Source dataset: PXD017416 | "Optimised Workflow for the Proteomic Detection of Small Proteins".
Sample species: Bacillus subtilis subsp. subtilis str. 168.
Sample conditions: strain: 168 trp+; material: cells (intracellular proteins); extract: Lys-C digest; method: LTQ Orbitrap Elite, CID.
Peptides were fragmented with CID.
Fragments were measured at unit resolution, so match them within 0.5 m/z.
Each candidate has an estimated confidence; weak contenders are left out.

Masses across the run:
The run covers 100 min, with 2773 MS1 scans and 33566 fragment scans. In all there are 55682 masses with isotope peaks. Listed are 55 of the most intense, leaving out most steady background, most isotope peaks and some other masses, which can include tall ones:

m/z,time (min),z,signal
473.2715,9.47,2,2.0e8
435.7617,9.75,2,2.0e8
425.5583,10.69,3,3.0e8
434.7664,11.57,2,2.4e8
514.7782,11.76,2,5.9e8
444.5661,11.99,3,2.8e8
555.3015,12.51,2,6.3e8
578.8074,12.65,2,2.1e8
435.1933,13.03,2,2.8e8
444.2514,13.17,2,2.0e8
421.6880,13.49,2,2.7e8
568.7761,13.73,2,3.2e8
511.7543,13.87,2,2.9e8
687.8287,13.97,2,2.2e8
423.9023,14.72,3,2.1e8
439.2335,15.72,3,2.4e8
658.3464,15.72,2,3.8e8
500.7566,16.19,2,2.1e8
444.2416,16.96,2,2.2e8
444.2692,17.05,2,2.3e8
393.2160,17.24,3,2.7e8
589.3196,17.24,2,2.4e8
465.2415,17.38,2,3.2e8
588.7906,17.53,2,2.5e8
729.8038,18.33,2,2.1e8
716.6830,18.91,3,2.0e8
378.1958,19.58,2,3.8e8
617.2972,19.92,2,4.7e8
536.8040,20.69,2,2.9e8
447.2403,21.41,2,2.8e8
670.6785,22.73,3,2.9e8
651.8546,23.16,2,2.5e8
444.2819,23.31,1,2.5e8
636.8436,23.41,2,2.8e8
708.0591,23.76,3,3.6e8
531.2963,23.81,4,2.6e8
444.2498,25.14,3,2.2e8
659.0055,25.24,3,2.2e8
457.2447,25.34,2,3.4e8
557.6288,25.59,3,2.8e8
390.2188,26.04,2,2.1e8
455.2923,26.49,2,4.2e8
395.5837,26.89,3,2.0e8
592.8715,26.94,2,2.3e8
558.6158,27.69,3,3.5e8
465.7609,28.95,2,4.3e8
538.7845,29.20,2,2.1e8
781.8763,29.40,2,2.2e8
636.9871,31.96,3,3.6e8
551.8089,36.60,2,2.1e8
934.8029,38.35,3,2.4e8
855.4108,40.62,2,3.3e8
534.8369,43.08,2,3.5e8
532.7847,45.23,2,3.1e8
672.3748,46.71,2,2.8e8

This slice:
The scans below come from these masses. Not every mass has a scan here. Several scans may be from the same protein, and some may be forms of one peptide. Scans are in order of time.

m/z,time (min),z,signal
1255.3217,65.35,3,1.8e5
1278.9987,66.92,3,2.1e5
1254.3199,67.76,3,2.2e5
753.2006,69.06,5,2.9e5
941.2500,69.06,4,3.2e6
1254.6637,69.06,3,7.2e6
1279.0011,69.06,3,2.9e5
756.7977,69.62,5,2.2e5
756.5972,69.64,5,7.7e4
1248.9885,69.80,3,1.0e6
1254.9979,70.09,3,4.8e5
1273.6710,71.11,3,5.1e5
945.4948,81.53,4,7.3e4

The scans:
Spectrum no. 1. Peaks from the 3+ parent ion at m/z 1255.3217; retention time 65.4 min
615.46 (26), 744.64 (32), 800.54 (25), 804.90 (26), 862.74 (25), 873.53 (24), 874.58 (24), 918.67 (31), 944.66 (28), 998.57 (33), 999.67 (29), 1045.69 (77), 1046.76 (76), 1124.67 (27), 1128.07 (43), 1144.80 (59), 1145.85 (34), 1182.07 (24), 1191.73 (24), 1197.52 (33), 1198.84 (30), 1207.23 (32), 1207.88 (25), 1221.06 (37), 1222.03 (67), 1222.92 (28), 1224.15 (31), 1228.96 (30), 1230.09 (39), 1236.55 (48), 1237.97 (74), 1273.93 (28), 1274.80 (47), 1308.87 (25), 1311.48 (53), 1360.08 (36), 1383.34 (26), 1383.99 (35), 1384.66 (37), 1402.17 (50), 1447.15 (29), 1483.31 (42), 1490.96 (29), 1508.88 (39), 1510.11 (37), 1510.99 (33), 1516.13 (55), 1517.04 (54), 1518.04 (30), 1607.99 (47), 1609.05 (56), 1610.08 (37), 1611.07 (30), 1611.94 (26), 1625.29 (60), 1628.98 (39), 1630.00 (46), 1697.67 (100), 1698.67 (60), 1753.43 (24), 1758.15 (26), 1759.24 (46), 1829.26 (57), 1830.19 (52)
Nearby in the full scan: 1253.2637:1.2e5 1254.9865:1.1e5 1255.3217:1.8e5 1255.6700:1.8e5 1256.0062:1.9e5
Assignment: LN(+0.98)GGAMRVPTPN(+0.98)VSLVDLVAELNQEVTAEEVNAALK, 0.25 or LNGGAMR(+0.98)VPTPNVSLVDLVAELN(+0.98)QEVTAEEVNAALK, 0.20 or LN(+0.98)GGAMRVPTPNVSLVDLVAELNQEVTAEEVNAALK with an M+1 precursor, 0.15 or LN(+0.98)GGAMRVPTPNVSLVDLVAELN(+0.98)QEVTAEEVNAALK, 0.10
Interpreted peaks, taking the likeliest candidate: 615.46 y6 | 744.64 y7 | 873.53 y8 | 944.66 y9 | 1045.69 y10 | 1144.80 y11 | 1273.93 y12 | 1516.13 y14 | 1628.98 y15 | 1758.15 y16 | 1829.26 y17 | 1383.99 y26^2 | 800.54 b8 | 998.57 b10 | 1609.05 b16 | 862.74 b17^2 | 1182.07 b23^2 | 1625.29 b31^2 | 1145.85 y11 13C | 1517.04 y14 13C | 1610.08 b16 13C | 1630.00 y15 13C | 1830.19 y17 13C

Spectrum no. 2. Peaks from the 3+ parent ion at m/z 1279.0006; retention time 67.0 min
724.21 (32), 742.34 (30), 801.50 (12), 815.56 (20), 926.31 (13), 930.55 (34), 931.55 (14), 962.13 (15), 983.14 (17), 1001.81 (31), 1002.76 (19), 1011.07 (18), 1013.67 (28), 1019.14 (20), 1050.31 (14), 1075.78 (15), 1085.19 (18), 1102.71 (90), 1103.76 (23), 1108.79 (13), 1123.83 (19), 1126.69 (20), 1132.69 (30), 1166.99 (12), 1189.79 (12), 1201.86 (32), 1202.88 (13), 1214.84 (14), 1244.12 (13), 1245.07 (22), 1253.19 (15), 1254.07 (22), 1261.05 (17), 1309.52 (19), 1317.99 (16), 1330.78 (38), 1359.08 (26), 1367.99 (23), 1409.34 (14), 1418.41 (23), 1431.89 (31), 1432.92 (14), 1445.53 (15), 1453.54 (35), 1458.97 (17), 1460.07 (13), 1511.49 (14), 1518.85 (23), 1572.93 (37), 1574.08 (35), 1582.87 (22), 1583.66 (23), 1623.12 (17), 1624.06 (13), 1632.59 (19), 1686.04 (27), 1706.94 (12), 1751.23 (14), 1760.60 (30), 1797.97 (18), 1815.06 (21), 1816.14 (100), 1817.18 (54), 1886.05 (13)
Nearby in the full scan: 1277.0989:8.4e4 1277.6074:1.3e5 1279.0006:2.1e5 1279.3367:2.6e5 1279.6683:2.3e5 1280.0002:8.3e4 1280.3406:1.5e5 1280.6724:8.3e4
Assignment: LNGGAM(+15.99)RVPTPNVSLVDLVAELNQEVTAEE(+57.02)VNAALK, 0.30 or LNGGAM(+15.99)RVPTPNVSLVDLVAELNQEVTAE(+57.02)EVNAALK, 0.05
Interpreted peaks, taking the likeliest candidate: 801.50 y7 | 930.55 y8 | 1001.81 y9 | 1102.71 y10 | 1201.86 y11 | 1330.78 y12 | 1458.97 y13 | 1572.93 y14 | 1686.04 y15 | 1815.06 y16 | 1886.05 y17 | 815.56 b8 | 1013.67 b10 | 1623.12 b16 | 926.31 b18^2 | 1011.07 b20^2 | 1075.78 b21^2 | 1253.19 b24^2 | 1317.99 b25^2 | 1453.54 b28^2 | 1797.97 y16-NH3 | 931.55 y8 13C | 1002.76 y9 13C | 1103.76 y10 13C | 1202.88 y11 13C | 1460.07 y13 13C | 1574.08 y14 13C | 1624.06 b16 13C

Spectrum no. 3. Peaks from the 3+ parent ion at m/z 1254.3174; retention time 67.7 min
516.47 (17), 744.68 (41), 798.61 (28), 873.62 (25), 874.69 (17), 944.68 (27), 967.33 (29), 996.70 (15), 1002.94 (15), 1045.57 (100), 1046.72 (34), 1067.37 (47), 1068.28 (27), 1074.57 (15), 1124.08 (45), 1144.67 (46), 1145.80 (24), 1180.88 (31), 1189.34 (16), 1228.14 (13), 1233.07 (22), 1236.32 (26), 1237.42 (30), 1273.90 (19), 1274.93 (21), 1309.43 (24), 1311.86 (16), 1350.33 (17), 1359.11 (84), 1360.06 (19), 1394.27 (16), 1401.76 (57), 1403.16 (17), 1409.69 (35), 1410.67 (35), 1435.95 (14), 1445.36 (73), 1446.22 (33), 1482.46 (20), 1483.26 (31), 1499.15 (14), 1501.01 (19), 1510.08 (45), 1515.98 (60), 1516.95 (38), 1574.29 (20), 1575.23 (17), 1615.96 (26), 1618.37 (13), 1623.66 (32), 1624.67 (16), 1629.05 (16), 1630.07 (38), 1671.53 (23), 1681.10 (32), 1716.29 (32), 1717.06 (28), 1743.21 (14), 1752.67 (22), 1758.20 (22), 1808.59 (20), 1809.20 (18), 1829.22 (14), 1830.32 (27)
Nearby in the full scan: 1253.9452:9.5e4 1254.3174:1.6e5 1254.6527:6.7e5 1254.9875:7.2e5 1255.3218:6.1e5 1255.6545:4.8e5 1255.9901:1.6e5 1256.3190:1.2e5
Assignment: LN(-17.03)GGAM(+15.99)RVPTPNVSLVDLVAELNQEVTAEEVNAALK, 0.30 or LNGGAM(+15.99)RVPTPN(-17.03)VSLVDLVAELNQEVTAEEVNAALK, 0.05
Interpreted peaks, taking the likeliest candidate: 516.47 y5 | 744.68 y7 | 873.62 y8 | 944.68 y9 | 1045.57 y10 | 1144.67 y11 | 1273.90 y12 | 1401.76 y13 | 1515.98 y14 | 1629.05 y15 | 1758.20 y16 | 1829.22 y17 | 1228.14 y23^2 | 1482.46 y28^2 | 798.61 b8 | 996.70 b10 | 967.33 b19^2 | 1002.94 b20^2 | 1067.37 b21^2 | 1124.08 b22^2 | 1180.88 b23^2 | 1309.43 b25^2 | 1359.11 b26^2 | 1409.69 b27^2 | 1623.66 b31^2 | 1716.29 b33^2 | 1435.95 b28-H2O^2 | 1671.53 b32-H2O^2 | 874.69 y8 13C | 1046.72 y10 13C | 1145.80 y11 13C | 1516.95 y14 13C

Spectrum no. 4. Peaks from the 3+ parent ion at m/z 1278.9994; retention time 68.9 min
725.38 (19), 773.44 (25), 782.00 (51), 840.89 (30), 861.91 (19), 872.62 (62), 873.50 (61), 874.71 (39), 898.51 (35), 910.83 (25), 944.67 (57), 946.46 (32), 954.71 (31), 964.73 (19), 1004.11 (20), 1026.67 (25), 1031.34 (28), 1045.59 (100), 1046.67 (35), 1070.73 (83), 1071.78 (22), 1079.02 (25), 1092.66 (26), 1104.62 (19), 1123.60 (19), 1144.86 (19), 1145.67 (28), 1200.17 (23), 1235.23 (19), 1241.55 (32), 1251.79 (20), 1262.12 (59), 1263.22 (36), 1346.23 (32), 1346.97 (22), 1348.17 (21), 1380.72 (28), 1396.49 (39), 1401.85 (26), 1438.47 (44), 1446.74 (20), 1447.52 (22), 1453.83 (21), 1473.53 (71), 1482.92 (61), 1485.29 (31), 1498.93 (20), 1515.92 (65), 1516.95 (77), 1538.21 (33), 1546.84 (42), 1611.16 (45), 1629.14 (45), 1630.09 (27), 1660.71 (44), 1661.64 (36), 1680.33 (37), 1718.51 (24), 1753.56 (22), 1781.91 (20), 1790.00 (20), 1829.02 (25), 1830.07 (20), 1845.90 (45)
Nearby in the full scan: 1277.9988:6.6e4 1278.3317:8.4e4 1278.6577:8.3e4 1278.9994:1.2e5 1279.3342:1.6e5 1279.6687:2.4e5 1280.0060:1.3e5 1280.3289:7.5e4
Assignment: unidentified

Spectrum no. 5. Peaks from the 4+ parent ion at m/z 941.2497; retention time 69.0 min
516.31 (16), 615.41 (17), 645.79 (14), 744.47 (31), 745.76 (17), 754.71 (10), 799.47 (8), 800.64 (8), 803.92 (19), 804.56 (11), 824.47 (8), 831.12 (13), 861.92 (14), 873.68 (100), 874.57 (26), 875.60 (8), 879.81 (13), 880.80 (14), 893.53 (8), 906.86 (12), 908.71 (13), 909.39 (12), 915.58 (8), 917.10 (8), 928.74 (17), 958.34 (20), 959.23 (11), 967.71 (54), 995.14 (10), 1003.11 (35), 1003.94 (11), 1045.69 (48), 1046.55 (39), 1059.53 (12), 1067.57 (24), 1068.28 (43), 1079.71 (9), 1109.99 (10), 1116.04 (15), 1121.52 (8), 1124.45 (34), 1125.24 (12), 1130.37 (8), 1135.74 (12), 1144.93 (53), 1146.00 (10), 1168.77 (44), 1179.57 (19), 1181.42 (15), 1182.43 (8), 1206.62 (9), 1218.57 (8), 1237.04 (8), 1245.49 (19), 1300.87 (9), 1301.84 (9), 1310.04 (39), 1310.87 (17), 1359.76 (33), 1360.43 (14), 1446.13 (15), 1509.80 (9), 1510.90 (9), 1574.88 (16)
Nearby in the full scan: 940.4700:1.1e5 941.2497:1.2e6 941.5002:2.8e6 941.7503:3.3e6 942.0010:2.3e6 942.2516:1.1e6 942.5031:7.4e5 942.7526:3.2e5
Assignment: LNGGAMRVPTPNVSLVDLVAELNQEVTAEEVNAALK, 0.90
Interpreted peaks: 516.31 y5 | 615.41 y6 | 744.47 y7 | 873.68 y8 | 1045.69 y10 | 1144.93 y11 | 879.81 y16^2 | 799.47 b8 | 754.71 b15^2 | 803.92 b16^2 | 967.71 b19^2 | 1003.11 b20^2 | 1067.57 b21^2 | 1124.45 b22^2 | 1181.42 b23^2 | 1245.49 b24^2 | 1310.04 b25^2 | 1509.80 b29^2 | 1300.87 b25-H2O^2 | 874.57 y8 13C | 1046.55 y10 13C | 1146.00 y11 13C

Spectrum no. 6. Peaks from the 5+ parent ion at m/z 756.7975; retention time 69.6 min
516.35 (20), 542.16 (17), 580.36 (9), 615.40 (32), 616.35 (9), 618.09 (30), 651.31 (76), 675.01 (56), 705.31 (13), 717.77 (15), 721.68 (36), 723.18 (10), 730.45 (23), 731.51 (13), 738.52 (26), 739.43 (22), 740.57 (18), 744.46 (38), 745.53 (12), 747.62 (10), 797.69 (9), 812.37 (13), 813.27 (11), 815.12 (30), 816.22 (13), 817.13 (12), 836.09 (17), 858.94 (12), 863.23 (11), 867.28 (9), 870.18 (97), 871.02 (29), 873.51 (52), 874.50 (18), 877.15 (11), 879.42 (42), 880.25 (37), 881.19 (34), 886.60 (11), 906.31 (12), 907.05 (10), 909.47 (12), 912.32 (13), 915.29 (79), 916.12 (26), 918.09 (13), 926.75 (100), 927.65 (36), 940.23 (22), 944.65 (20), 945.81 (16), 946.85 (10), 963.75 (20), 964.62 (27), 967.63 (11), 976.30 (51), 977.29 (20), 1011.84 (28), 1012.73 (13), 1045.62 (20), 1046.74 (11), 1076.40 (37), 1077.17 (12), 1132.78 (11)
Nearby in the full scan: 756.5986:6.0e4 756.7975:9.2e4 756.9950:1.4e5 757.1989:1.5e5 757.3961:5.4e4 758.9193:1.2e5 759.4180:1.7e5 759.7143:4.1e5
Assignment: LN(+0.98)GGAM(+15.99)RVPTPNVSLVDLVAELNQEVTAEEVNAALK with an M+1 precursor, 0.75 or LNGGAM(+15.99)RVPTPN(+0.98)VSLVDLVAELNQEVTAEEVNAALK with an M+1 precursor, 0.10
Interpreted peaks, taking the likeliest candidate: 516.35 y5 | 615.40 y6 | 744.46 y7 | 873.51 y8 | 944.65 y9 | 1045.62 y10 | 915.29 y17^2 | 964.62 y18^2 | 870.18 b17^2 | 926.75 b18^2 | 976.30 b19^2 | 1011.84 b20^2 | 1076.40 b21^2 | 1132.78 b22^2 | 616.35 y6 13C | 745.53 y7 13C | 874.50 y8 13C | 1046.74 y10 13C

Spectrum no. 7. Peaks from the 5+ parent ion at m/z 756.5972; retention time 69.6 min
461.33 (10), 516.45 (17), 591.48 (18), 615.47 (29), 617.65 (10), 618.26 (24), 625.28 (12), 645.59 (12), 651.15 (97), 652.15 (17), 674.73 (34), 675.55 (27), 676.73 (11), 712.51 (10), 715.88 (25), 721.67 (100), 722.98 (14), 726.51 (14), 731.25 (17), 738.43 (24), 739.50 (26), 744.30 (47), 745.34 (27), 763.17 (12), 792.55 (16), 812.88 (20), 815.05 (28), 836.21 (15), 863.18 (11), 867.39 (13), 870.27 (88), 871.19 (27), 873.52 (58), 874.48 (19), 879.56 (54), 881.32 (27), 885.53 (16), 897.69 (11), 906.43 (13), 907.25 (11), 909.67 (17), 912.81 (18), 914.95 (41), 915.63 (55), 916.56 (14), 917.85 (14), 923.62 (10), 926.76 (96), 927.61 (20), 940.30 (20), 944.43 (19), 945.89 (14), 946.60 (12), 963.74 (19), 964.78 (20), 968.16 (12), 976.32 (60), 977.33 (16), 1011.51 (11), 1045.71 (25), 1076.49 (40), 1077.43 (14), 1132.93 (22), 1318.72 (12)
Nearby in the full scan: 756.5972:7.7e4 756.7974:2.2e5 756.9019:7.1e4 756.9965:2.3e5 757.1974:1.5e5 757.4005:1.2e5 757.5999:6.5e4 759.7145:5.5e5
Relative to scan 5, the neutral mass is about 16.98 Da heavier. Shared peaks include that scan's y5, y6, y7, y8, y10 and y16^2. Shifted by that mass, divided by the ion's charge: that scan's b15^2 to 763.17, b19^2 to 976.32, b20^2 to 1011.51, b21^2 to 1076.49, b22^2 to 1132.93.
Assignment: LN(+0.98)GGAM(+15.99)RVPTPNVSLVDLVAELNQEVTAEEVNAALK, 0.70 or LNGGAM(+15.99)RVPTPN(+0.98)VSLVDLVAELNQEVTAEEVNAALK, 0.10
Interpreted peaks, taking the likeliest candidate: 516.45 y5 | 615.47 y6 | 744.30 y7 | 873.52 y8 | 944.43 y9 | 1045.71 y10 | 815.05 y15^2 | 879.56 y16^2 | 914.95 y17^2 | 964.78 y18^2 | 763.17 b15^2 | 870.27 b17^2 | 926.76 b18^2 | 976.32 b19^2 | 1011.51 b20^2 | 1076.49 b21^2 | 1132.93 b22^2 | 726.51 y7-H2O | 745.34 y7 13C | 874.48 y8 13C

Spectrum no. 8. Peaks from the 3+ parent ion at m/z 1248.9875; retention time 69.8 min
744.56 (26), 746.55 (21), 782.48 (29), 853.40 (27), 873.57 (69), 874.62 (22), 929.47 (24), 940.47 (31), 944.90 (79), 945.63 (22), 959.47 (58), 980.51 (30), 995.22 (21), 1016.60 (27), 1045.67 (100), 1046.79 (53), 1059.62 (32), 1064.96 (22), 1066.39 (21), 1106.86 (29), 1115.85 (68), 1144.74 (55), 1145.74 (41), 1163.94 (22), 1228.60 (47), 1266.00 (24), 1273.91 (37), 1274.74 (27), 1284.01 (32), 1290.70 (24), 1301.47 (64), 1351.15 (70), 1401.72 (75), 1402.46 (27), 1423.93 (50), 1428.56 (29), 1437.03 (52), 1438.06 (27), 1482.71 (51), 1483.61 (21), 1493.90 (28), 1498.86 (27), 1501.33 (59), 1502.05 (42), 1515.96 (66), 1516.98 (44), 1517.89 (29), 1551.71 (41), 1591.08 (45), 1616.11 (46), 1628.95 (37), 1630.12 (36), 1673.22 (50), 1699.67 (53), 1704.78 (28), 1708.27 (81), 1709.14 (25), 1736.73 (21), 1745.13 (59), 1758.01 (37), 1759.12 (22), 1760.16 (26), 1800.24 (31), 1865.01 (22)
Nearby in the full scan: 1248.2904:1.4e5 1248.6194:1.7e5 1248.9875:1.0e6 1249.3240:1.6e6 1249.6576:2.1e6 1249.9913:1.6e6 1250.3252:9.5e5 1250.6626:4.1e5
Assignment: LN(-17.03)GGAMRVPTPNVSLVDLVAELNQEVTAEEVNAALK, 0.25 or LNGGAMRVPTPN(-17.03)VSLVDLVAELNQEVTAEEVNAALK, 0.05
Interpreted peaks, taking the likeliest candidate: 744.56 y7 | 873.57 y8 | 1045.67 y10 | 1144.74 y11 | 1273.91 y12 | 1515.96 y14 | 1628.95 y15 | 1758.01 y16 | 1228.60 y23^2 | 1482.71 y28^2 | 782.48 b8 | 980.51 b10 | 1290.70 b13 | 1704.78 b17 | 853.40 b17^2 | 959.47 b19^2 | 1115.85 b22^2 | 1301.47 b25^2 | 1351.15 b26^2 | 1437.03 b28^2 | 1501.33 b29^2 | 1708.27 b33^2 | 1800.24 b35^2 | 1498.86 y14-NH3 | 1106.86 b22-H2O^2 | 1163.94 b23-H2O^2 | 1401.72 y13 or b27^2 | 874.62 y8 13C | 1046.79 y10 13C | 1145.74 y11 13C | 1274.74 y12 13C | 1516.98 y14 13C | 1630.12 y15 13C | 1759.12 y16 13C

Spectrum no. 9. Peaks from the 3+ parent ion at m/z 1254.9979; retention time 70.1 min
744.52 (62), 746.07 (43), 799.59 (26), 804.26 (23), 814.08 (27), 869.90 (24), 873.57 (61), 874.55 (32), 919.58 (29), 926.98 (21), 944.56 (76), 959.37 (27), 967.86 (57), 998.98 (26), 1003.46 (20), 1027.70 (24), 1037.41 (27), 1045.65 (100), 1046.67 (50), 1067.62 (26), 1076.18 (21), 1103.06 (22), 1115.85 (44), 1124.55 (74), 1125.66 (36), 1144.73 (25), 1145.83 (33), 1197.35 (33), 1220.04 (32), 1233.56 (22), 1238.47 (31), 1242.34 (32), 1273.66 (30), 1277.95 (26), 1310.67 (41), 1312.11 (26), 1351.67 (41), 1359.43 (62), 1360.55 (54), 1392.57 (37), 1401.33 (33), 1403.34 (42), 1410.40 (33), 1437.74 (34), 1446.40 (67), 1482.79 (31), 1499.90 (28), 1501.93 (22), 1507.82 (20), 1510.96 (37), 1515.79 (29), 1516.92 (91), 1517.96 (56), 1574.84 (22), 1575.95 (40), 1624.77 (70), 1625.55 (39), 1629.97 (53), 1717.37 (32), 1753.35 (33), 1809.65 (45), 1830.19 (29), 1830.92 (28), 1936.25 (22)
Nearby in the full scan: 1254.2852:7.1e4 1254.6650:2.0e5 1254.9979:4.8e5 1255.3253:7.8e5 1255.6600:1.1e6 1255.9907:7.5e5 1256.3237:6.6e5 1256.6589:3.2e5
Assignment: LN(+0.98)GGAMRVPTPNVSLVDLVAELNQEVTAEEVNAALK, 0.20 or LNGGAMRVPTPNVSLVDLVAELN(+0.98)QEVTAEEVNAALK, 0.20 or LNGGAMRVPTPNVSLVDLVAELNQEVTAEEVNAALK with an M+1 precursor, 0.15 or LNGGAMRVPTPN(+0.98)VSLVDLVAELNQEVTAEEVNAALK, 0.15
Interpreted peaks, taking the likeliest candidate: 744.52 y7 | 873.57 y8 | 944.56 y9 | 1045.65 y10 | 1144.73 y11 | 1273.66 y12 | 1515.79 y14 | 1277.95 y24^2 | 1003.46 b20^2 | 1124.55 b22^2 | 1310.67 b25^2 | 1410.40 b27^2 | 1574.84 b30^2 | 1624.77 b31^2 | 1027.70 y10-H2O | 959.37 b19-H2O^2 | 874.55 y8 13C | 1046.67 y10 13C

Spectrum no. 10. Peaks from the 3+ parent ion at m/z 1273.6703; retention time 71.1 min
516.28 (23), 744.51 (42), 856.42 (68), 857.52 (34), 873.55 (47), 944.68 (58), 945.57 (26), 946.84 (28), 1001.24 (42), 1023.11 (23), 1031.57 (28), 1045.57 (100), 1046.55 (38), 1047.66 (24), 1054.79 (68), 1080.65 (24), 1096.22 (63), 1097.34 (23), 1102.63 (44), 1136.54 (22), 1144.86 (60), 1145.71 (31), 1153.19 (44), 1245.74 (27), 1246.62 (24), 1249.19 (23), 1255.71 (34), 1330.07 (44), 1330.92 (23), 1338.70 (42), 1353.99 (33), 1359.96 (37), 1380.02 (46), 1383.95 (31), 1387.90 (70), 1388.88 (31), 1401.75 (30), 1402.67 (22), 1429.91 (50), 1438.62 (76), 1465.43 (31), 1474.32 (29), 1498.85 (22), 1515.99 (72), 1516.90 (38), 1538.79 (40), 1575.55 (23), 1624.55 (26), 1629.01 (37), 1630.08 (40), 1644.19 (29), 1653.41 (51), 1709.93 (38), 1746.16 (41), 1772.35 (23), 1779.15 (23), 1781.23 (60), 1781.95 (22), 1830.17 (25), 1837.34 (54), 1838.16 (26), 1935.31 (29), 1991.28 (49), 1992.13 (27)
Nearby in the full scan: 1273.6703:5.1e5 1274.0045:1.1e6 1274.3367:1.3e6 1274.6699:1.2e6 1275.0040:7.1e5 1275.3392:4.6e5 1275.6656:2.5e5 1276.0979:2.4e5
Assignment: LNGGAM(+57.02)RVPTPNVSLVDLVAELNQEVTAEEVNAALK, 0.15 or (+57.02)-LNGGAMRVPTPNVSLVDLVAELNQEVTAEEVNAALK, 0.10
Interpreted peaks, taking the likeliest candidate: 516.28 y5 | 744.51 y7 | 873.55 y8 | 944.68 y9 | 1045.57 y10 | 1144.86 y11 | 1401.75 y13 | 1515.99 y14 | 1629.01 y15 | 1136.54 y31^3 | 856.42 b8 | 1054.79 b10 | 1779.15 b17 | 946.84 b18^2 | 1991.28 b19 | 1031.57 b20^2 | 1096.22 b21^2 | 1387.90 b26^2 | 1438.62 b27^2 | 1538.79 b29^2 | 1837.34 b35^2 | 1498.85 y14-NH3 | 857.52 b8 13C | 945.57 y9 13C | 1046.55 y10 13C | 1145.71 y11 13C | 1402.67 y13 13C | 1516.90 y14 13C | 1630.08 y15 13C | 1992.13 b19 13C

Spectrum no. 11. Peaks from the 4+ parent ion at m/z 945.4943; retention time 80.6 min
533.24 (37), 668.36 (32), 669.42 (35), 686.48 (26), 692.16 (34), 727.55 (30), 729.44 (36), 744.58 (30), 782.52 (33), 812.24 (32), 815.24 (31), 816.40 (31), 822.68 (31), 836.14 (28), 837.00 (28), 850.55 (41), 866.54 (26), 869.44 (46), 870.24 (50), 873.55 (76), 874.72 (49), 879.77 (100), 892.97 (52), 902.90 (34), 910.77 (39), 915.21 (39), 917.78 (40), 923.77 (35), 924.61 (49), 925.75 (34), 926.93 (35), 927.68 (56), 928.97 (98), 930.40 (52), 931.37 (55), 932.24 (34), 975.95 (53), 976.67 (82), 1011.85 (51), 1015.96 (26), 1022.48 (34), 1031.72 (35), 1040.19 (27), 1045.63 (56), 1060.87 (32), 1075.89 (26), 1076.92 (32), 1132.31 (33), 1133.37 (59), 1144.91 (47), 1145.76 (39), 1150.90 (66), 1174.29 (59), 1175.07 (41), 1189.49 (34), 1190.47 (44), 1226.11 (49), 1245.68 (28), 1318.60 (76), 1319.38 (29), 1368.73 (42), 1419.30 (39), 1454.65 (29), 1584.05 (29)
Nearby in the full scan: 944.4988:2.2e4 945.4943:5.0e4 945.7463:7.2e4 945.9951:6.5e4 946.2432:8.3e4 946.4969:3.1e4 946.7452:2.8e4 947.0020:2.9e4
Compared with scan 5, the neutral mass is about 16.98 Da heavier. The peaks in common include that scan's y7, y8, y10 and y11. Shifted by that mass, divided by the ion's charge: that scan's b19^2 to 975.95, b20^2 to 1011.85, b21^2 to 1075.89, b25^2 to 1318.60.
Assignment: LN(+0.98)GGAM(+15.99)RVPTPNVSLVDLVAELNQEVTAEEVNAALK, 0.65 or LNGGAM(+15.99)R(+0.98)VPTPNVSLVDLVAELNQEVTAEEVNAALK, 0.05 or LNGGAM(+15.99)RVPTPN(+0.98)VSLVDLVAELNQEVTAEEVNAALK, 0.05
Interpreted peaks, taking the likeliest candidate: 744.58 y7 | 873.55 y8 | 1045.63 y10 | 1144.91 y11 | 870.24 b17^2 | 926.93 b18^2 | 975.95 b19^2 | 1011.85 b20^2 | 1075.89 b21^2 | 1318.60 b25^2 | 727.55 y7-NH3 | 874.72 y8 13C | 1145.76 y11 13C

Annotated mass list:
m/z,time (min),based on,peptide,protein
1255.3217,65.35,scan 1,LN(+0.98)GGAMRVPTPN(+0.98)VSLVDLVAELNQEVTAEEVNAALK (only a guess),"gapA, if the peptide is right"
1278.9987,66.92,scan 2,LNGGAM(+15.99)RVPTPNVSLVDLVAELNQEVTAEE(+57.02)VNAALK (only a guess),"gapA, if the peptide is right"
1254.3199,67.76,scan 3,LN(-17.03)GGAM(+15.99)RVPTPNVSLVDLVAELNQEVTAEEVNAALK (only a guess),"gapA, if the peptide is right"
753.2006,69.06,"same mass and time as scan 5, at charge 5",LNGGAMRVPTPNVSLVDLVAELNQEVTAEEVNAALK,gapA
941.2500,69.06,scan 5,LNGGAMRVPTPNVSLVDLVAELNQEVTAEEVNAALK,gapA
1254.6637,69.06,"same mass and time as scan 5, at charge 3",LNGGAMRVPTPNVSLVDLVAELNQEVTAEEVNAALK,gapA
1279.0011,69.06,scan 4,unlabelled,-
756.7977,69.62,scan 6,LN(+0.98)GGAM(+15.99)RVPTPNVSLVDLVAELNQEVTAEEVNAALK with an M+1 precursor (uncertain),gapA
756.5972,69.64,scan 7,LN(+0.98)GGAM(+15.99)RVPTPNVSLVDLVAELNQEVTAEEVNAALK (site uncertain),gapA
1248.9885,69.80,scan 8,LN(-17.03)GGAMRVPTPNVSLVDLVAELNQEVTAEEVNAALK (only a guess),"gapA, if the peptide is right"
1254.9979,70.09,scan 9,LN(+0.98)GGAMRVPTPNVSLVDLVAELNQEVTAEEVNAALK (only a guess),"gapA, if the peptide is right"
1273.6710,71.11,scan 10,LNGGAM(+57.02)RVPTPNVSLVDLVAELNQEVTAEEVNAALK (only a guess),"gapA, if the peptide is right"
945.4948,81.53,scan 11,LN(+0.98)GGAM(+15.99)RVPTPNVSLVDLVAELNQEVTAEEVNAALK (uncertain),"gapA, if the peptide is right"